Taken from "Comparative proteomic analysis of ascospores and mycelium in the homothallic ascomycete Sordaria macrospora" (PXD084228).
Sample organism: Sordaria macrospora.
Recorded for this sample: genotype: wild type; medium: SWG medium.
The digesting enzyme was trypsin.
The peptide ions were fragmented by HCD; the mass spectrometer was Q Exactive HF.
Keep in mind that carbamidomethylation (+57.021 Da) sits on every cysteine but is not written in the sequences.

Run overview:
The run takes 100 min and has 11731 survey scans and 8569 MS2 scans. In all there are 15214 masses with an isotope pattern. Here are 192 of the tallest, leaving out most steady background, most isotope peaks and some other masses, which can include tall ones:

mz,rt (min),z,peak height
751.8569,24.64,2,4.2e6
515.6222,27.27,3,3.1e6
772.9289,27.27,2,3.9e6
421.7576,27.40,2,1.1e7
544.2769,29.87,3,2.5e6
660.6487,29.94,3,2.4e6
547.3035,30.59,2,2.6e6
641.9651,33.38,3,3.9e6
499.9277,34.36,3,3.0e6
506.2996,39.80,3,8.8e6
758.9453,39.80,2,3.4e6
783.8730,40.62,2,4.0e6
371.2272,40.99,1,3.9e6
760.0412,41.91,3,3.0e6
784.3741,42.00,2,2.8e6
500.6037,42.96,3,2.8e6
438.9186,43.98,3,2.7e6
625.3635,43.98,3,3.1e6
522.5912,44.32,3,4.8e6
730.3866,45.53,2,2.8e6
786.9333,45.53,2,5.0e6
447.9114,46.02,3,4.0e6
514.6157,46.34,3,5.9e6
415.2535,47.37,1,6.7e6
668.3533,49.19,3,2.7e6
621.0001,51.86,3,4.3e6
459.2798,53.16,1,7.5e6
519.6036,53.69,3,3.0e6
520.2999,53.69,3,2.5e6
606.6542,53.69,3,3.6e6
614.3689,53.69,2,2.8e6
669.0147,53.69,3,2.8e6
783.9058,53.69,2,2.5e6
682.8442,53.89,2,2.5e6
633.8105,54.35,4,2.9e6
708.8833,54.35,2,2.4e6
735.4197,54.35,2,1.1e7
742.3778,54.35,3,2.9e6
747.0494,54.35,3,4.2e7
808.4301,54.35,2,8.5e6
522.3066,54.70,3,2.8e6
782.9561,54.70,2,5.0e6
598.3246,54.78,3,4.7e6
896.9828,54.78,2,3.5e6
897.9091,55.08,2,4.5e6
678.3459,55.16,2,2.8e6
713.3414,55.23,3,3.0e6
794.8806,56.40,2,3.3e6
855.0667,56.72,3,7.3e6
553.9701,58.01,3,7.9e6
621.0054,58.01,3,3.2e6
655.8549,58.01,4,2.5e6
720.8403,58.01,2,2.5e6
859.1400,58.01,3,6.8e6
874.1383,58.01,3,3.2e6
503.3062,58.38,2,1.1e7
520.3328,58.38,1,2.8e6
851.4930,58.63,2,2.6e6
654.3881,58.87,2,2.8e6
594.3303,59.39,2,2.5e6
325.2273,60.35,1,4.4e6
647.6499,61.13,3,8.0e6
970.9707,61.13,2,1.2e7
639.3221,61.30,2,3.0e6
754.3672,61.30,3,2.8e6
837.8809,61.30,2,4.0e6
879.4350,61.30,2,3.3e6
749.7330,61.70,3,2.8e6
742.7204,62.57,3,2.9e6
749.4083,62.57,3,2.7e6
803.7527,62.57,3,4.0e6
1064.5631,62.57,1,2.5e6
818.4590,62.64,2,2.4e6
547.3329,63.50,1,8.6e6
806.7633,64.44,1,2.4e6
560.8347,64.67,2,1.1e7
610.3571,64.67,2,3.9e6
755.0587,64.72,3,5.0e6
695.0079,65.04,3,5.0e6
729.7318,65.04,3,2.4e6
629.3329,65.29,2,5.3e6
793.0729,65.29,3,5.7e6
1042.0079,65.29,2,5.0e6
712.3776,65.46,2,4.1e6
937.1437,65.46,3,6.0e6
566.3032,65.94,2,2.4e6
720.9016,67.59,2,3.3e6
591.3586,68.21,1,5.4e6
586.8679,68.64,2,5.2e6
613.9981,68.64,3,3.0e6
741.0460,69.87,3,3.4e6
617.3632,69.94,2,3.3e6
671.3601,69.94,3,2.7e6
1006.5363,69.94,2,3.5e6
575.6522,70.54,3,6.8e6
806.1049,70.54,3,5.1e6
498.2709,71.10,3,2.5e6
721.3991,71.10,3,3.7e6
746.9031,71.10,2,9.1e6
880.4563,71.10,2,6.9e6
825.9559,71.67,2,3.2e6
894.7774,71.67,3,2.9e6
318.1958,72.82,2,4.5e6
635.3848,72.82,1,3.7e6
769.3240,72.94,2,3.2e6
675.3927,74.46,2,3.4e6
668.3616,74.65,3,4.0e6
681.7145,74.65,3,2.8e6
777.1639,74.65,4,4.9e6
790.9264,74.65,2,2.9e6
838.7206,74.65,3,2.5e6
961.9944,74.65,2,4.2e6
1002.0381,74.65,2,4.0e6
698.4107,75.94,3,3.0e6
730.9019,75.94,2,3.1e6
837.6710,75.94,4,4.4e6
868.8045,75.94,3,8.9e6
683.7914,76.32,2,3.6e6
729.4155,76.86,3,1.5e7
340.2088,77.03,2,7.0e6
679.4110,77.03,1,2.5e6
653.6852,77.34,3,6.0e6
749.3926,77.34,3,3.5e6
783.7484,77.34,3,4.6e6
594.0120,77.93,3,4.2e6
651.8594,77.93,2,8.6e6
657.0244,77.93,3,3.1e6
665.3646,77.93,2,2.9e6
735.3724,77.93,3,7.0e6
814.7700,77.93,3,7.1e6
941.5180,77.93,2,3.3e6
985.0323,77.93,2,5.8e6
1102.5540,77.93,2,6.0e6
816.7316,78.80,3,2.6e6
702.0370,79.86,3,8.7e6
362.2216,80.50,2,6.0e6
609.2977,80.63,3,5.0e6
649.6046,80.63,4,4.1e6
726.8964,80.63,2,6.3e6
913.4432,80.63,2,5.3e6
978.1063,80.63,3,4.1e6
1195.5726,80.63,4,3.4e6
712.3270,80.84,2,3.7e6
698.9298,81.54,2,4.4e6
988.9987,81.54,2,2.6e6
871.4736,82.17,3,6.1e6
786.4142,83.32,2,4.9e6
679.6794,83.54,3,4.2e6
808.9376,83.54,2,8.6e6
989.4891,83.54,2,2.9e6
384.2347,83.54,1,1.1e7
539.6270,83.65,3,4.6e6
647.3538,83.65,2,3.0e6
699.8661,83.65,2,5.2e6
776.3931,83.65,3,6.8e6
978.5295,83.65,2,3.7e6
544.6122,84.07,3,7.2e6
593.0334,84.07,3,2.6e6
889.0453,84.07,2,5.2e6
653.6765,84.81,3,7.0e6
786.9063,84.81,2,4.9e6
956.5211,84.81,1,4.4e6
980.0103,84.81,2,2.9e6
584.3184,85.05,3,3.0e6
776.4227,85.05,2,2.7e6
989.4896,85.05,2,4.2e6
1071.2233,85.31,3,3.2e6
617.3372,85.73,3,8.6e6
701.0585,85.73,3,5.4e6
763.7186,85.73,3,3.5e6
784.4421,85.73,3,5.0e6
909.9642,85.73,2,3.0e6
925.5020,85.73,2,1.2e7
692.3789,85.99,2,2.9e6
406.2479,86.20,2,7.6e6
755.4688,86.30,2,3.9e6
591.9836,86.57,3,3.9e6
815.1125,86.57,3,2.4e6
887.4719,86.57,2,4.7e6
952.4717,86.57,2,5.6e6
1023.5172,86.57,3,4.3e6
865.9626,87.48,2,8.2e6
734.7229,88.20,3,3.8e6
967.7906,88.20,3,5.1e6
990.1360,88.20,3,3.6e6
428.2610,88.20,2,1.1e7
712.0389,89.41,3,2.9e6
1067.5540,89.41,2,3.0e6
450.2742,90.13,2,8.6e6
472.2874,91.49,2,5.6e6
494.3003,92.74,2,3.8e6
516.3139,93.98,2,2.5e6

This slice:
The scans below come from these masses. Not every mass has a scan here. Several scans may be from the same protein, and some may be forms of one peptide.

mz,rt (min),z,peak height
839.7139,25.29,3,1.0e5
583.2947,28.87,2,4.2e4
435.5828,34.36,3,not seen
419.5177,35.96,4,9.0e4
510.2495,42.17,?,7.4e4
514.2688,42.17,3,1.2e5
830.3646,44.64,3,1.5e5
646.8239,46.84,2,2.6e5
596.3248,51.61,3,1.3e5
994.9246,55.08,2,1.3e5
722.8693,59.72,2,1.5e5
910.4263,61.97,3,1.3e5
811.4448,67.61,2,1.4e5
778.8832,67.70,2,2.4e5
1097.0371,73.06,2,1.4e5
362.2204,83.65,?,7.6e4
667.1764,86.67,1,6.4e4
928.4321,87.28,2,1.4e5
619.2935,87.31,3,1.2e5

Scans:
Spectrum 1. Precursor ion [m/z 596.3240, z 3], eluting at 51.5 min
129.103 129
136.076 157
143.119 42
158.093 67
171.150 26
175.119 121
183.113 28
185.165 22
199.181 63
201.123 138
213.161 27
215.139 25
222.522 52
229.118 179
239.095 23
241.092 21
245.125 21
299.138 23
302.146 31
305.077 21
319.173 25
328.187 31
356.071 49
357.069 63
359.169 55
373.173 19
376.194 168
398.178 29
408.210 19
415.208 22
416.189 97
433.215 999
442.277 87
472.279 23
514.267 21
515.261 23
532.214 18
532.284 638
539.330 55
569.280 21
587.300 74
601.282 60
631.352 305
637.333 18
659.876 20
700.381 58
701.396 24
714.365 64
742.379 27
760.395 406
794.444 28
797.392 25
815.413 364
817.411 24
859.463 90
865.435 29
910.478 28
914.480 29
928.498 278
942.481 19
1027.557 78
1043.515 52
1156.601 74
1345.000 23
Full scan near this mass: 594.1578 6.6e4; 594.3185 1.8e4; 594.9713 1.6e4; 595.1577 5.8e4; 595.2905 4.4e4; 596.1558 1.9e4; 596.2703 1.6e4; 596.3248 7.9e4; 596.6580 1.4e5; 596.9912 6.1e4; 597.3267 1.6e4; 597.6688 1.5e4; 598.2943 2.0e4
Possible sequences:
- LTKEDIDIVEVVGGGSR	high
Protein: Heat shock protein Hsp88 (SMACR_01721, A0A8S8ZYJ1)
Assigned peaks: 175.12 [y1 +R] | 319.17 [y3 +GS] | 376.19 [y4 +G] | 433.22 [y5 +G] | 532.28 [y6 +V] | 631.35 [y7 +V] | 760.40 [y8 +E] | 859.46 [y9 +V] | 215.14 [b2 +LT] | 472.28 [b4 +KE] | 587.30 [b5 +D] | 700.38 [b6 +I] | 815.41 [b7 +D] | 408.21 [b7²⁺] | 928.50 [b8 +I] | 1027.56 [b9 +V] | 1156.60 [b10 +E] | 158.09 [y1-NH3] | 245.13 [y2-NH3] | 302.15 [y3-NH3] | 359.17 [y4-NH3] | 415.21 [y5-H2O] | 416.19 [y5-NH3] | 514.27 [y6-H2O] | 515.26 [y6-NH3] | 742.38 [y8-H2O] | 185.17 [IV-CO internal] | 201.12 [DI-CO internal] | 213.16 [IV internal] | 229.12 [DI internal] | 328.19 [DIV internal] | 373.17 [KED internal]

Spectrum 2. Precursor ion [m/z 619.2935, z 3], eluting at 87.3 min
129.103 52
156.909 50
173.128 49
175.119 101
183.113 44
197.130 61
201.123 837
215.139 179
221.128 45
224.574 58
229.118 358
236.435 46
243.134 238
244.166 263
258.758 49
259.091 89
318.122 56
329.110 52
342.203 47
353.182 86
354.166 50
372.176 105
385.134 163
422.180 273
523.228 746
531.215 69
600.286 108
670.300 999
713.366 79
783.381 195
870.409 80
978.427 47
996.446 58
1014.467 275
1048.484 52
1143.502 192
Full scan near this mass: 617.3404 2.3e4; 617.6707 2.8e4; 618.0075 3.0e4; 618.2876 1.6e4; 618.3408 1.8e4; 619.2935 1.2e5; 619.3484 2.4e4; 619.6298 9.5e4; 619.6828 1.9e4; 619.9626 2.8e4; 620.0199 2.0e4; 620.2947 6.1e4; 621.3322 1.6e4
Possible sequences:
- DLLEEIEGSSLFTSCR	high
Protein: Uncharacterized protein (SMACR_08935, A0A8S8ZPW9)
Assigned peaks: 175.12 [y1 +R] | 422.18 [y3 +SC] | 523.23 [y4 +T] | 670.30 [y5 +F] | 783.38 [y6 +L] | 870.41 [y7 +S] | 1014.47 [y9 +GS] | 1143.50 [y10 +E] | 229.12 [b2 +DL] | 342.20 [b3 +L] | 600.29 [b5 +EE] | 713.37 [b6 +I] | 318.12 [y2-NH3] | 996.45 [y9-H2O] | 201.12 [a2] | 215.14 [LE-CO internal] | 243.13 [LE internal] | 259.09 [EE internal] | 354.17 [LEE-H2O internal] | 372.18 [LEE internal]

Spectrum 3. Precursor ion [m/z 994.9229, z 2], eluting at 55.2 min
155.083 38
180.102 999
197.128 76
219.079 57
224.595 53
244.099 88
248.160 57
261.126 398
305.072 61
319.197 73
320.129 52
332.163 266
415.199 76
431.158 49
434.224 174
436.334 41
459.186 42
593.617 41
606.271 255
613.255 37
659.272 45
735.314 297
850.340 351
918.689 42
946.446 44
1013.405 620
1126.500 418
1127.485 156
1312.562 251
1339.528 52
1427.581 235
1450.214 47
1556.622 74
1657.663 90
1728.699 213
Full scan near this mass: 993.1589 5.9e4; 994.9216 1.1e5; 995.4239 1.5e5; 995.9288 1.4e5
Possible sequences:
- LM[Oxidation]ATEDWLYDEGDDATK	high
Protein: Heat shock protein Hsp88 (SMACR_01721, A0A8S8ZYJ1)
Assigned peaks: 248.16 [y2 +TK] | 319.20 [y3 +A] | 434.22 [y4 +D] | 606.27 [y6 +GD] | 735.31 [y7 +E] | 850.34 [y8 +D] | 1013.41 [y9 +Y] | 1126.50 [y10 +L] | 1312.56 [y11 +W] | 1427.58 [y12 +D] | 1556.62 [y13 +E] | 1657.66 [y14 +T] | 1728.70 [y15 +A] | 261.13 [b2 +LM[Oxidation]] | 332.16 [b3 +A] | 197.13 [b2-CH4SO] | 415.20 [b4-H2O] | 659.27 [b6-H2O] | 219.08 [M[Oxidation]A internal] | 320.13 [M[Oxidation]AT internal] | 431.16 [EDW internal]

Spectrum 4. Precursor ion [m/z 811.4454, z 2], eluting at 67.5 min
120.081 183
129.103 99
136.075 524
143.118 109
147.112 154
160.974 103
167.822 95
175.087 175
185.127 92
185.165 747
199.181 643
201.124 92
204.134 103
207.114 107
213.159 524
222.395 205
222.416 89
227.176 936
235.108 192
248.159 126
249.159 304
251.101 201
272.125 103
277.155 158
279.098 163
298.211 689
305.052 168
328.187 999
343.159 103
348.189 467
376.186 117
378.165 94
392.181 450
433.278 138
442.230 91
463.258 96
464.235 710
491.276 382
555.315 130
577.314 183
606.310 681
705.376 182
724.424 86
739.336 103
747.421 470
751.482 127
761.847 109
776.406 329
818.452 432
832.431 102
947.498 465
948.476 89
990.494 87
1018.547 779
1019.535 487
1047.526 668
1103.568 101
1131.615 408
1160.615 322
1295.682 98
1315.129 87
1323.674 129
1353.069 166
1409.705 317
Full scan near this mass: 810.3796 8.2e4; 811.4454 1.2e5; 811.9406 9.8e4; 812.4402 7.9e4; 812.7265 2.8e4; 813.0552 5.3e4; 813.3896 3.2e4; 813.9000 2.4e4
Possible sequences:
- IVDYLAEAGLISETK	fairly high
Protein: Adenylyl-sulfate kinase (SMACR_08456, A0A8S8ZC33)
Assigned peaks: 147.11 [y1 +K] | 248.16 [y2 +T] | 464.24 [y4 +SE] | 577.31 [y5 +I] | 747.42 [y7 +GL] | 818.45 [y8 +A] | 947.50 [y9 +E] | 1018.55 [y10 +A] | 1131.62 [y11 +L] | 1409.71 [y13 +DY] | 213.16 [b2 +IV] | 328.19 [b3 +D] | 129.10 [y1-H2O] | 185.17 [a2] | 272.13 [AEA internal] | 348.19 [YLA internal] | 378.17 [VDY internal] | 392.18 [DYL internal] | 136.08 [Imm-Y]

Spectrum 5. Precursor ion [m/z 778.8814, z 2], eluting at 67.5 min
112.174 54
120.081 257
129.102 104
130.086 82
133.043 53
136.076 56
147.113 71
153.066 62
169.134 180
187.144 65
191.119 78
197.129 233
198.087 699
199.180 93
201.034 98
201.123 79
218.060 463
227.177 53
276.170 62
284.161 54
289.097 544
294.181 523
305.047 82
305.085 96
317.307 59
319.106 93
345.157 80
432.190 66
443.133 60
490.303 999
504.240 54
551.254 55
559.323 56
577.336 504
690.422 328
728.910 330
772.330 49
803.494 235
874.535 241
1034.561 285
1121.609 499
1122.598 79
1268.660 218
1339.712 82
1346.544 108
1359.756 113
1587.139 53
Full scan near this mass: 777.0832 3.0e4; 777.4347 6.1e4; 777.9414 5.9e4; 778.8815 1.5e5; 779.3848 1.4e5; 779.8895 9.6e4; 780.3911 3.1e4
Possible sequences:
- GCAFSCAILSPVFK	high
Protein: Heat shock protein Hsp88 (SMACR_01721, A0A8S8ZYJ1)
Assigned peaks: 147.11 [y1 +K] | 294.18 [y2 +F] | 490.30 [y4 +PV] | 577.34 [y5 +S] | 690.42 [y6 +L] | 803.49 [y7 +I] | 874.54 [y8 +A] | 1034.56 [y9 +C] | 1121.61 [y10 +S] | 1268.66 [y11 +F] | 1339.71 [y12 +A] | 218.06 [b2 +GC] | 289.10 [b3 +A] | 129.10 [y1-H2O] | 130.09 [y1-NH3] | 276.17 [y2-H2O] | 559.32 [y5-H2O] | 169.13 [PV-CO internal] | 197.13 [PV internal] | 199.18 [IL-CO internal] | 201.12 [LS internal] | 227.18 [IL internal] | 284.16 [SPV internal] | 319.11 [SCA internal] | 345.16 [CAI internal] | 432.19 [SCAI internal] | 120.08 [Imm-F] | 133.04 [Imm-C(cam)]

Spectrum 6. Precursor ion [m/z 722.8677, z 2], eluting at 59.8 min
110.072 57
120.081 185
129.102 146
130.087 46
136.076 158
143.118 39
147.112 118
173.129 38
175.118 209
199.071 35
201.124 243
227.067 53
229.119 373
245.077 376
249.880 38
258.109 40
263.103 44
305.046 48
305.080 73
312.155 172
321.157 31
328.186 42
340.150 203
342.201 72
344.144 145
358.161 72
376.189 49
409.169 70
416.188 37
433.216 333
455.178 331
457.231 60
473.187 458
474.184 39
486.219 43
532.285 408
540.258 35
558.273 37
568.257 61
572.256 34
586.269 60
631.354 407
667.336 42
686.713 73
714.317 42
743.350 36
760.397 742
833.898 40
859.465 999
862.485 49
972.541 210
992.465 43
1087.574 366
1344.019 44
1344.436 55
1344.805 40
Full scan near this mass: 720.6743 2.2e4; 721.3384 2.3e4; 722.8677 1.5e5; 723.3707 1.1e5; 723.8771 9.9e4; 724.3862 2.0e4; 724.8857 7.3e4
Relative to scan 1, the neutral mass is about 342.23 Da lighter. Recurring here: scan 1's y1, y5, y6, y7, y8 and y9. Moved by the same mass: that scan's b5 to 245.08 (b2 here), b6 to 358.16 (b3 here), b7 to 473.19 (b4 here), b8 to 586.27 (b5 here).
Possible sequences:
- EDIDIVEVVGGGSR	high
Protein: Heat shock protein Hsp88 (SMACR_01721, A0A8S8ZYJ1)
Assigned peaks: 175.12 [y1 +R] | 433.22 [y5] | 532.29 [y6 +V] | 631.35 [y7 +V] | 760.40 [y8 +E] | 859.47 [y9 +V] | 972.54 [y10 +I] | 1087.57 [y11 +D] | 245.08 [b2 +ED] | 358.16 [b3 +I] | 473.19 [b4 +D] | 586.27 [b5 +I] | 416.19 [y5-NH3] | 227.07 [b2-H2O] | 340.15 [b3-H2O] | 455.18 [b4-H2O] | 568.26 [b5-H2O] | 667.34 [b6-H2O] | 201.12 [DI-CO internal] | 229.12 [DI internal] | 328.19 [DIV internal] | 342.20 [IDI internal] | 344.14 [DID internal] | 457.23 [DIDI internal]

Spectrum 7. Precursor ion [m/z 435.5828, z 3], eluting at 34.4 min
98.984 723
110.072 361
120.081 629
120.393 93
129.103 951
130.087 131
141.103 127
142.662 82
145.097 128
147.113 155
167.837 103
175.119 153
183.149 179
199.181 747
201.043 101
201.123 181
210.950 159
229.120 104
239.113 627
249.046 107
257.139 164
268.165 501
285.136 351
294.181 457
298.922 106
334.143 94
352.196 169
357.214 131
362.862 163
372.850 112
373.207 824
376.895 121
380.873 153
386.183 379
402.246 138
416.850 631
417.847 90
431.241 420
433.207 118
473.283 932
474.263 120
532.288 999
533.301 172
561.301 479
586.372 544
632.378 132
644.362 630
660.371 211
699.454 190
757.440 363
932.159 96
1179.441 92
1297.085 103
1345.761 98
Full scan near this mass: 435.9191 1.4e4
Possible sequences:
- KVEFGVLTHFK	high
Protein: Valine--tRNA ligase, mitochondrial (SMACR_05409, A0A8S8ZMW2)
Assigned peaks: 147.11 [y1 +K] | 294.18 [y2 +F] | 431.24 [y3 +H] | 532.29 [y4 +T] | 357.21 [b3 +KVE] | 561.30 [b5 +FG] | 660.37 [b6 +V] | 129.10 [y1-H2O] | 130.09 [y1-NH3] | 632.38 [a6] | 352.20 [LTH internal] | 386.18 [THF internal] | 433.21 [VEFG internal] | 110.07 [Imm-H] | 120.08 [Imm-F]
Likely interfering peptide: ATLLAAVGR [z=2] - 175.12 [y1] | 402.25 [y4] | 473.28 [y5] | 586.37 [y6] | 699.45 [y7]

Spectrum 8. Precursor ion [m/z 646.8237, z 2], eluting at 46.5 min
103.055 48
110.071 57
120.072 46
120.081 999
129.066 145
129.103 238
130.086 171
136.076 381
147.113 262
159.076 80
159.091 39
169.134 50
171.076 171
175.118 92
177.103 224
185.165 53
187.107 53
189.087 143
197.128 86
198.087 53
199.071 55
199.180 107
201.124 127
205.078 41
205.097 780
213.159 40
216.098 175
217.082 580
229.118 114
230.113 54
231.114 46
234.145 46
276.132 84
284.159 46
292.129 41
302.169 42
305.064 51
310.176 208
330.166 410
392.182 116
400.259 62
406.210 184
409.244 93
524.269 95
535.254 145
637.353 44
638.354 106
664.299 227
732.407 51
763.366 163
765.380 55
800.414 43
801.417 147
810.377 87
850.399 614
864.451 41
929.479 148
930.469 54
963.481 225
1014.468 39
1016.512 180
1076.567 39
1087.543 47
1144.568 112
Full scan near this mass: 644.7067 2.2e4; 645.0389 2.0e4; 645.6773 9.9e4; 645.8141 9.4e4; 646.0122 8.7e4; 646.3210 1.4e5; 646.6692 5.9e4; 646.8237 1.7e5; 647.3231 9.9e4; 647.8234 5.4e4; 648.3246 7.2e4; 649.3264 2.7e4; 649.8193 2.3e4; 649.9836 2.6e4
Possible sequences:
- TDLLSVEECVK	high
Protein: Adenylyl-sulfate kinase (SMACR_08456, A0A8S8ZC33)
Assigned peaks: 147.11 [y1 +K] | 406.21 [y3 +CV] | 535.25 [y4 +E] | 664.30 [y5 +E] | 763.37 [y6 +V] | 850.40 [y7 +S] | 963.48 [y8 +L] | 1076.57 [y9 +L] | 217.08 [b2 +TD] | 330.17 [b3 +L] | 129.10 [y1-H2O] | 130.09 [y1-NH3] | 199.07 [b2-H2O] | 189.09 [a2] | 302.17 [a3]
Likely interfering peptide: FGASGAYLDVYK [z=2] - 205.10 [b2] | 276.13 [b3] | 310.18 [y2] | 409.24 [y3] | 524.27 [y4] | 637.35 [y5] | 800.41 [y6]

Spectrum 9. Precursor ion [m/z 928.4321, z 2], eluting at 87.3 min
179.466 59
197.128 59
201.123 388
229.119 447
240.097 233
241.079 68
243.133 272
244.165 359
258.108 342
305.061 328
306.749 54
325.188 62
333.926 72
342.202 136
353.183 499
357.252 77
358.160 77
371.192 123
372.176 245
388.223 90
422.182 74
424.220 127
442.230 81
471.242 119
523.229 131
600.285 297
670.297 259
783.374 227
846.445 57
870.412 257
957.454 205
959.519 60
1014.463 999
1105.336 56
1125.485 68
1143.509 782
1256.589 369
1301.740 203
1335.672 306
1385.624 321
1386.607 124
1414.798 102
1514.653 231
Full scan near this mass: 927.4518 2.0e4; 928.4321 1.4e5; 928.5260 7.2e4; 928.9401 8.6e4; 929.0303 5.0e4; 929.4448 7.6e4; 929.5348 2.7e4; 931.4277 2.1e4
The same neutral mass as scan 2, at another charge and at about the same time. Shared peaks include scan 2's b5, y3, y4, y5, y6, y7, y9 and y10.
Possible sequences:
- DLLEEIEGSSLFTSCR	fairly high
Protein: Uncharacterized protein (SMACR_08935, A0A8S8ZPW9)
Assigned peaks: 422.18 [y3 +SCR] | 523.23 [y4 +T] | 670.30 [y5 +F] | 783.37 [y6 +L] | 870.41 [y7 +S] | 957.45 [y8 +S] | 1014.46 [y9 +G] | 1143.51 [y10 +E] | 1256.59 [y11 +I] | 1385.62 [y12 +E] | 1514.65 [y13 +E] | 229.12 [b2 +DL] | 342.20 [b3 +L] | 471.24 [b4 +E] | 600.29 [b5 +E] | 1125.49 [y10-H2O] | 201.12 [a2] | 243.13 [LE internal] | 372.18 [LEE internal]

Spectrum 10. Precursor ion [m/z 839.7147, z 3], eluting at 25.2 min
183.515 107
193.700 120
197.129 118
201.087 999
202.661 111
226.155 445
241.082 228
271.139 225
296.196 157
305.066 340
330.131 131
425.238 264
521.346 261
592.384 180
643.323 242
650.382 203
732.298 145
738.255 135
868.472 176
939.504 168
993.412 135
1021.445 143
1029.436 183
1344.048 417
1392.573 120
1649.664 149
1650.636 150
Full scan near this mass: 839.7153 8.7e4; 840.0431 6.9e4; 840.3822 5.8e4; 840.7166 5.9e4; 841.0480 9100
Possible sequences:
- AAQEGAKDEEM[Oxidation]TDADAPKPVVEEA	fairly high
Protein: Heat shock protein Hsp88 (SMACR_01721, A0A8S8ZYJ1)
Assigned peaks: 643.32 [y6] | 868.47 [y8 +PK] | 939.50 [y9 +A] | 271.14 [b3 +AAQ] | 1029.44 [b10] | 1392.57 [b13 +M[Oxidation]TD] | 732.30 [b14²⁺ +A] | 1649.66 [b16 +DA] | 201.09 [y2-H2O] | 330.13 [y3-H2O] | 197.13 [PV internal] | 226.16 [PK internal] | 296.20 [PVV internal] | 425.24 [PVVE internal] | 521.35 [PKPVV internal] | 650.38 [PKPVVE internal]

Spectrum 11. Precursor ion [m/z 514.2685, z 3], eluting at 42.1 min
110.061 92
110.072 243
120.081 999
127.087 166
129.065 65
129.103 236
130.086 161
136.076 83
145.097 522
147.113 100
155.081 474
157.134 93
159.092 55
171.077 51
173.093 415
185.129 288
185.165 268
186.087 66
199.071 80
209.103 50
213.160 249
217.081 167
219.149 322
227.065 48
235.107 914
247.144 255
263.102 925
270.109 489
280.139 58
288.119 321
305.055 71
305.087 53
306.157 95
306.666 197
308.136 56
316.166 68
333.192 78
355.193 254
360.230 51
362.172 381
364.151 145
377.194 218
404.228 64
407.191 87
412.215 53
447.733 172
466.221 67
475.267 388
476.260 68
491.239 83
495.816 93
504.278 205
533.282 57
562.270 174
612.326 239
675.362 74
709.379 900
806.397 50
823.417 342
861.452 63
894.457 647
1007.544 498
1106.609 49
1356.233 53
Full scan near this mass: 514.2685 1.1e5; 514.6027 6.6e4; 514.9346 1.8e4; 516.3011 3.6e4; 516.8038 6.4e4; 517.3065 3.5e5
Possible sequences:
- ATDFVLANPHAAWK	high
Protein: 4-amino-5-hydroxymethyl-2-methylpyrimidine phosphate synthase (SMACR_07852, A0A8S8ZRN8)
Assigned peaks: 147.11 [y1 +K] | 333.19 [y2 +W] | 404.23 [y3 +A] | 475.27 [y4 +A] | 612.33 [y5 +H] | 306.67 [y5²⁺] | 709.38 [y6 +P] | 355.19 [y6²⁺] | 823.42 [y7 +N] | 412.22 [y7²⁺] | 894.46 [y8 +A] | 447.73 [y8²⁺] | 1007.54 [y9 +L] | 504.28 [y9²⁺] | 1106.61 [y10 +V] | 173.09 [b2 +AT] | 288.12 [b3 +D] | 129.10 [y1-H2O] | 130.09 [y1-NH3] | 316.17 [y2-NH3] | 806.40 [y7-NH3] | 155.08 [b2-H2O] | 270.11 [b3-H2O] | 145.10 [a2] | 157.13 [LA-CO internal] | 185.13 [LA internal] | 185.17 [VL-CO internal] | 186.09 [AN internal] | 199.07 [TD-H2O internal] | 209.10 [HA internal] | 213.16 [VL internal] | 217.08 [TD internal] | 219.15 [FV-CO internal] | 235.11 [DF-CO internal] | 247.14 [FV internal] | 263.10 [DF internal] | 280.14 [HAA internal] | 306.16 [PHA internal] | 360.23 [FVL internal] | 362.17 [DFV internal] | 364.15 [TDF internal] | 377.19 [PHAA internal] | 466.22 [HAAW internal] | 110.07 [Imm-H] | 120.08 [Imm-F] | 159.09 [Imm-W]

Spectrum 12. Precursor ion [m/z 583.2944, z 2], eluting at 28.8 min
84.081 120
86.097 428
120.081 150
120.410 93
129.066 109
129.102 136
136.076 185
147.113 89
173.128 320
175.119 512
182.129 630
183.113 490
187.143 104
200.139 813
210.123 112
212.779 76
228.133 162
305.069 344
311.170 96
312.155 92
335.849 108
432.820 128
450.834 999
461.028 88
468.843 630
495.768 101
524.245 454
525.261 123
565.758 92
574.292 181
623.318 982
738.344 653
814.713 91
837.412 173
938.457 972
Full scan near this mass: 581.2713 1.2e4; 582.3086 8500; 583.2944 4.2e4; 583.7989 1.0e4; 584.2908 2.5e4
Possible sequences:
- QVTVDVGYER	high
Protein: Actin-related protein 3 (SMACR_02441, A0A8S8ZND9)
Assigned peaks: 175.12 [y1 +R] | 524.25 [y4 +GYE] | 623.32 [y5 +V] | 312.16 [y5²⁺] | 738.34 [y6 +D] | 837.41 [y7 +V] | 938.46 [y8 +T] | 228.13 [b2 +QV] | 210.12 [b2-H2O] | 311.17 [b3-H2O] | 525.26 [b5-H2O] | 200.14 [a2] | 574.29 [precursor-H2O²⁺] | 136.08 [Imm-Y]

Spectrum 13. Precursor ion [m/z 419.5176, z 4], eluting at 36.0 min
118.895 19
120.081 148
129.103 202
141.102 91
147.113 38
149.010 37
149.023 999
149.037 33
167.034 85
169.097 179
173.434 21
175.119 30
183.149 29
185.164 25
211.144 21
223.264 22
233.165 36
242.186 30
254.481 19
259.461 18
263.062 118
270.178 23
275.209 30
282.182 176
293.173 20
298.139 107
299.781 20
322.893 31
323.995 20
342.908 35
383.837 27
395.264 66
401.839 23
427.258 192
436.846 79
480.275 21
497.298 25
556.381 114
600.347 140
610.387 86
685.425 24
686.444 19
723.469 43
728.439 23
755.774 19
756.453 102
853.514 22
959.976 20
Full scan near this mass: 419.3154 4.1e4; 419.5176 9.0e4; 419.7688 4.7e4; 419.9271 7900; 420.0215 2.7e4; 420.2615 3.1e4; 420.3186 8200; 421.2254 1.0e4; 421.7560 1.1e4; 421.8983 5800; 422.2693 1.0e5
Possible sequences:
- SKPIAIIVPAEPALKK	high
Protein: AMP-dependent synthetase/ligase domain-containing protein (SMACR_01764, A0A8S9A0U6)
Assigned peaks: 147.11 [y1 +K] | 275.21 [y2 +K] | 556.38 [y5 +PAL] | 685.43 [y6 +E] | 756.45 [y7 +A] | 853.51 [y8 +P] | 427.26 [y8²⁺] | 610.39 [b6] | 723.47 [b7 +I] | 129.10 [y1-H2O] | 270.18 [y5-NH3²⁺] | 480.28 [b5-NH3] | 600.35 [b12-NH3²⁺] | 282.18 [PIA internal] | 298.14 [PAE internal] | 395.26 [PIAI internal]

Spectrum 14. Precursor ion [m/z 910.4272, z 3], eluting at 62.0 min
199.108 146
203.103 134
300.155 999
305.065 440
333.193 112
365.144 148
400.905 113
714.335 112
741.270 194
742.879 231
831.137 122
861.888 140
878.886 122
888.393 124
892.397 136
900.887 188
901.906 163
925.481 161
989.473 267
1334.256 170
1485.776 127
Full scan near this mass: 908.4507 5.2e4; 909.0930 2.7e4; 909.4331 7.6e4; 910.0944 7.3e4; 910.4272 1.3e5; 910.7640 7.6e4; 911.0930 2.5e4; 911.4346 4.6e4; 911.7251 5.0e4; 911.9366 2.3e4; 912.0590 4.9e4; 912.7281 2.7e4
Possible sequences:
- EPSSENDIWWGPVNKPM[Oxidation]SPEVWK as its M+1 isotope	low
Protein: Phosphoenolpyruvate carboxykinase (ATP) (SMACR_00695, A0A8S8ZZC0), if the peptide is right
Assigned peaks: 333.19 [y2 +WK] | 989.47 [y8] | 742.88 [y13²⁺] | 925.48 [y8-CH4SO] | 741.27 [b7-H2O] | 861.89 [b15-NH3²⁺] | 199.11 [a2]

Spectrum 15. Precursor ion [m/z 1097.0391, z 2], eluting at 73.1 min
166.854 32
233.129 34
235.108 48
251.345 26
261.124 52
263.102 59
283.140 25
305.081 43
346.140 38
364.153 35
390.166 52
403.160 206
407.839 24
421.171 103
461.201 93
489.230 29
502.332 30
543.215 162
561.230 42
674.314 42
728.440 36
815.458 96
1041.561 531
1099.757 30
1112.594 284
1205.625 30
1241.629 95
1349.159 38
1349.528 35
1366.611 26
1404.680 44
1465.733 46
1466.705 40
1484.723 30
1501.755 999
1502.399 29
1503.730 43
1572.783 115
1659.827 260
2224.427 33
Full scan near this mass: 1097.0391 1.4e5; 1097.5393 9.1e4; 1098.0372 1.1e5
Possible sequences:
- DFTGISAPYEAPESPEITIR	high
Protein: Adenylyl-sulfate kinase (SMACR_08456, A0A8S8ZC33)
Assigned peaks: 502.33 [y4] | 728.44 [y6 +PE] | 815.46 [y7 +S] | 1041.56 [y9 +PE] | 1112.59 [y10 +A] | 1241.63 [y11 +E] | 1404.68 [y12 +Y] | 1501.76 [y13 +P] | 1572.78 [y14 +A] | 1659.83 [y15 +S] | 263.10 [b2 +DF] | 364.15 [b3 +T] | 421.17 [b4 +G] | 1484.72 [y13-NH3] | 346.14 [b3-H2O] | 403.16 [b4-H2O] | 674.31 [b7-H2O] | 235.11 [a2] | 233.13 [PY-CO internal] | 261.12 [PY internal] | 390.17 [PYE internal] | 461.20 [APYE internal]

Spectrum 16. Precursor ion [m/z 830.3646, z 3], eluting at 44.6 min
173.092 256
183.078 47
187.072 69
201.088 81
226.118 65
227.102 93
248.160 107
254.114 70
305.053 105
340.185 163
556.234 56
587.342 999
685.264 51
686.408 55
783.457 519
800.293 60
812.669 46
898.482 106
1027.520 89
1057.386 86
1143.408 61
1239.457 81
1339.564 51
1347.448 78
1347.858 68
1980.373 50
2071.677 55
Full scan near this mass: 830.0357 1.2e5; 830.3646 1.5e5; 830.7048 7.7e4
Possible sequences: not identified

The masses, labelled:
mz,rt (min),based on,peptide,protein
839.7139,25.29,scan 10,AAQEGAKDEEM[Oxidation]TDADAPKPVVEEA,Heat shock protein Hsp88 (A0A8S8ZYJ1)
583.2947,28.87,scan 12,QVTVDVGYER,Actin-related protein 3 (A0A8S8ZND9)
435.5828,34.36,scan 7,KVEFGVLTHFK,"Valine--tRNA ligase, mitochondrial (A0A8S8ZMW2)"
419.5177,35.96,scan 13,SKPIAIIVPAEPALKK,AMP-dependent synthetase/ligase domain-containing protein (A0A8S9A0U6)
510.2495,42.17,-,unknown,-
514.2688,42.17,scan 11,ATDFVLANPHAAWK,4-amino-5-hydroxymethyl-2-methylpyrimidine phosphate synthase (A0A8S8ZRN8)
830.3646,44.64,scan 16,unknown,-
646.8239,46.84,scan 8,TDLLSVEECVK,Adenylyl-sulfate kinase (A0A8S8ZC33)
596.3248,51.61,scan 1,LTKEDIDIVEVVGGGSR,Heat shock protein Hsp88 (A0A8S8ZYJ1)
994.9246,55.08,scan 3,LM[Oxidation]ATEDWLYDEGDDATK,Heat shock protein Hsp88 (A0A8S8ZYJ1)
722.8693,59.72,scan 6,EDIDIVEVVGGGSR,Heat shock protein Hsp88 (A0A8S8ZYJ1)
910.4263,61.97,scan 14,EPSSENDIWWGPVNKPM[Oxidation]SPEVWK as its M+1 isotope (uncertain),"Phosphoenolpyruvate carboxykinase (ATP) (A0A8S8ZZC0), if the peptide is right"
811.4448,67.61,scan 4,IVDYLAEAGLISETK,Adenylyl-sulfate kinase (A0A8S8ZC33)
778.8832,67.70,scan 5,GCAFSCAILSPVFK,Heat shock protein Hsp88 (A0A8S8ZYJ1)
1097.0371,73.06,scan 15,DFTGISAPYEAPESPEITIR,Adenylyl-sulfate kinase (A0A8S8ZC33)
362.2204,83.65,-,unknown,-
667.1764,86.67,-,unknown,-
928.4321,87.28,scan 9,DLLEEIEGSSLFTSCR,Uncharacterized protein (A0A8S8ZPW9)
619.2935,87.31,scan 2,DLLEEIEGSSLFTSCR,Uncharacterized protein (A0A8S8ZPW9)

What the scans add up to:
- Scans 1, 3, 5, 6 and 10: 5 peptides of Heat shock protein Hsp88 (SMACR_01721, A0A8S8ZYJ1). These scans cover residues 328-344, 373-386, 609-625 and 684-707 of its 707 residues.
- Scans 4, 8 and 15: 3 peptides of Adenylyl-sulfate kinase (SMACR_08456, A0A8S8ZC33). These scans cover residues 162-192 and 194-208 of its 211 residues.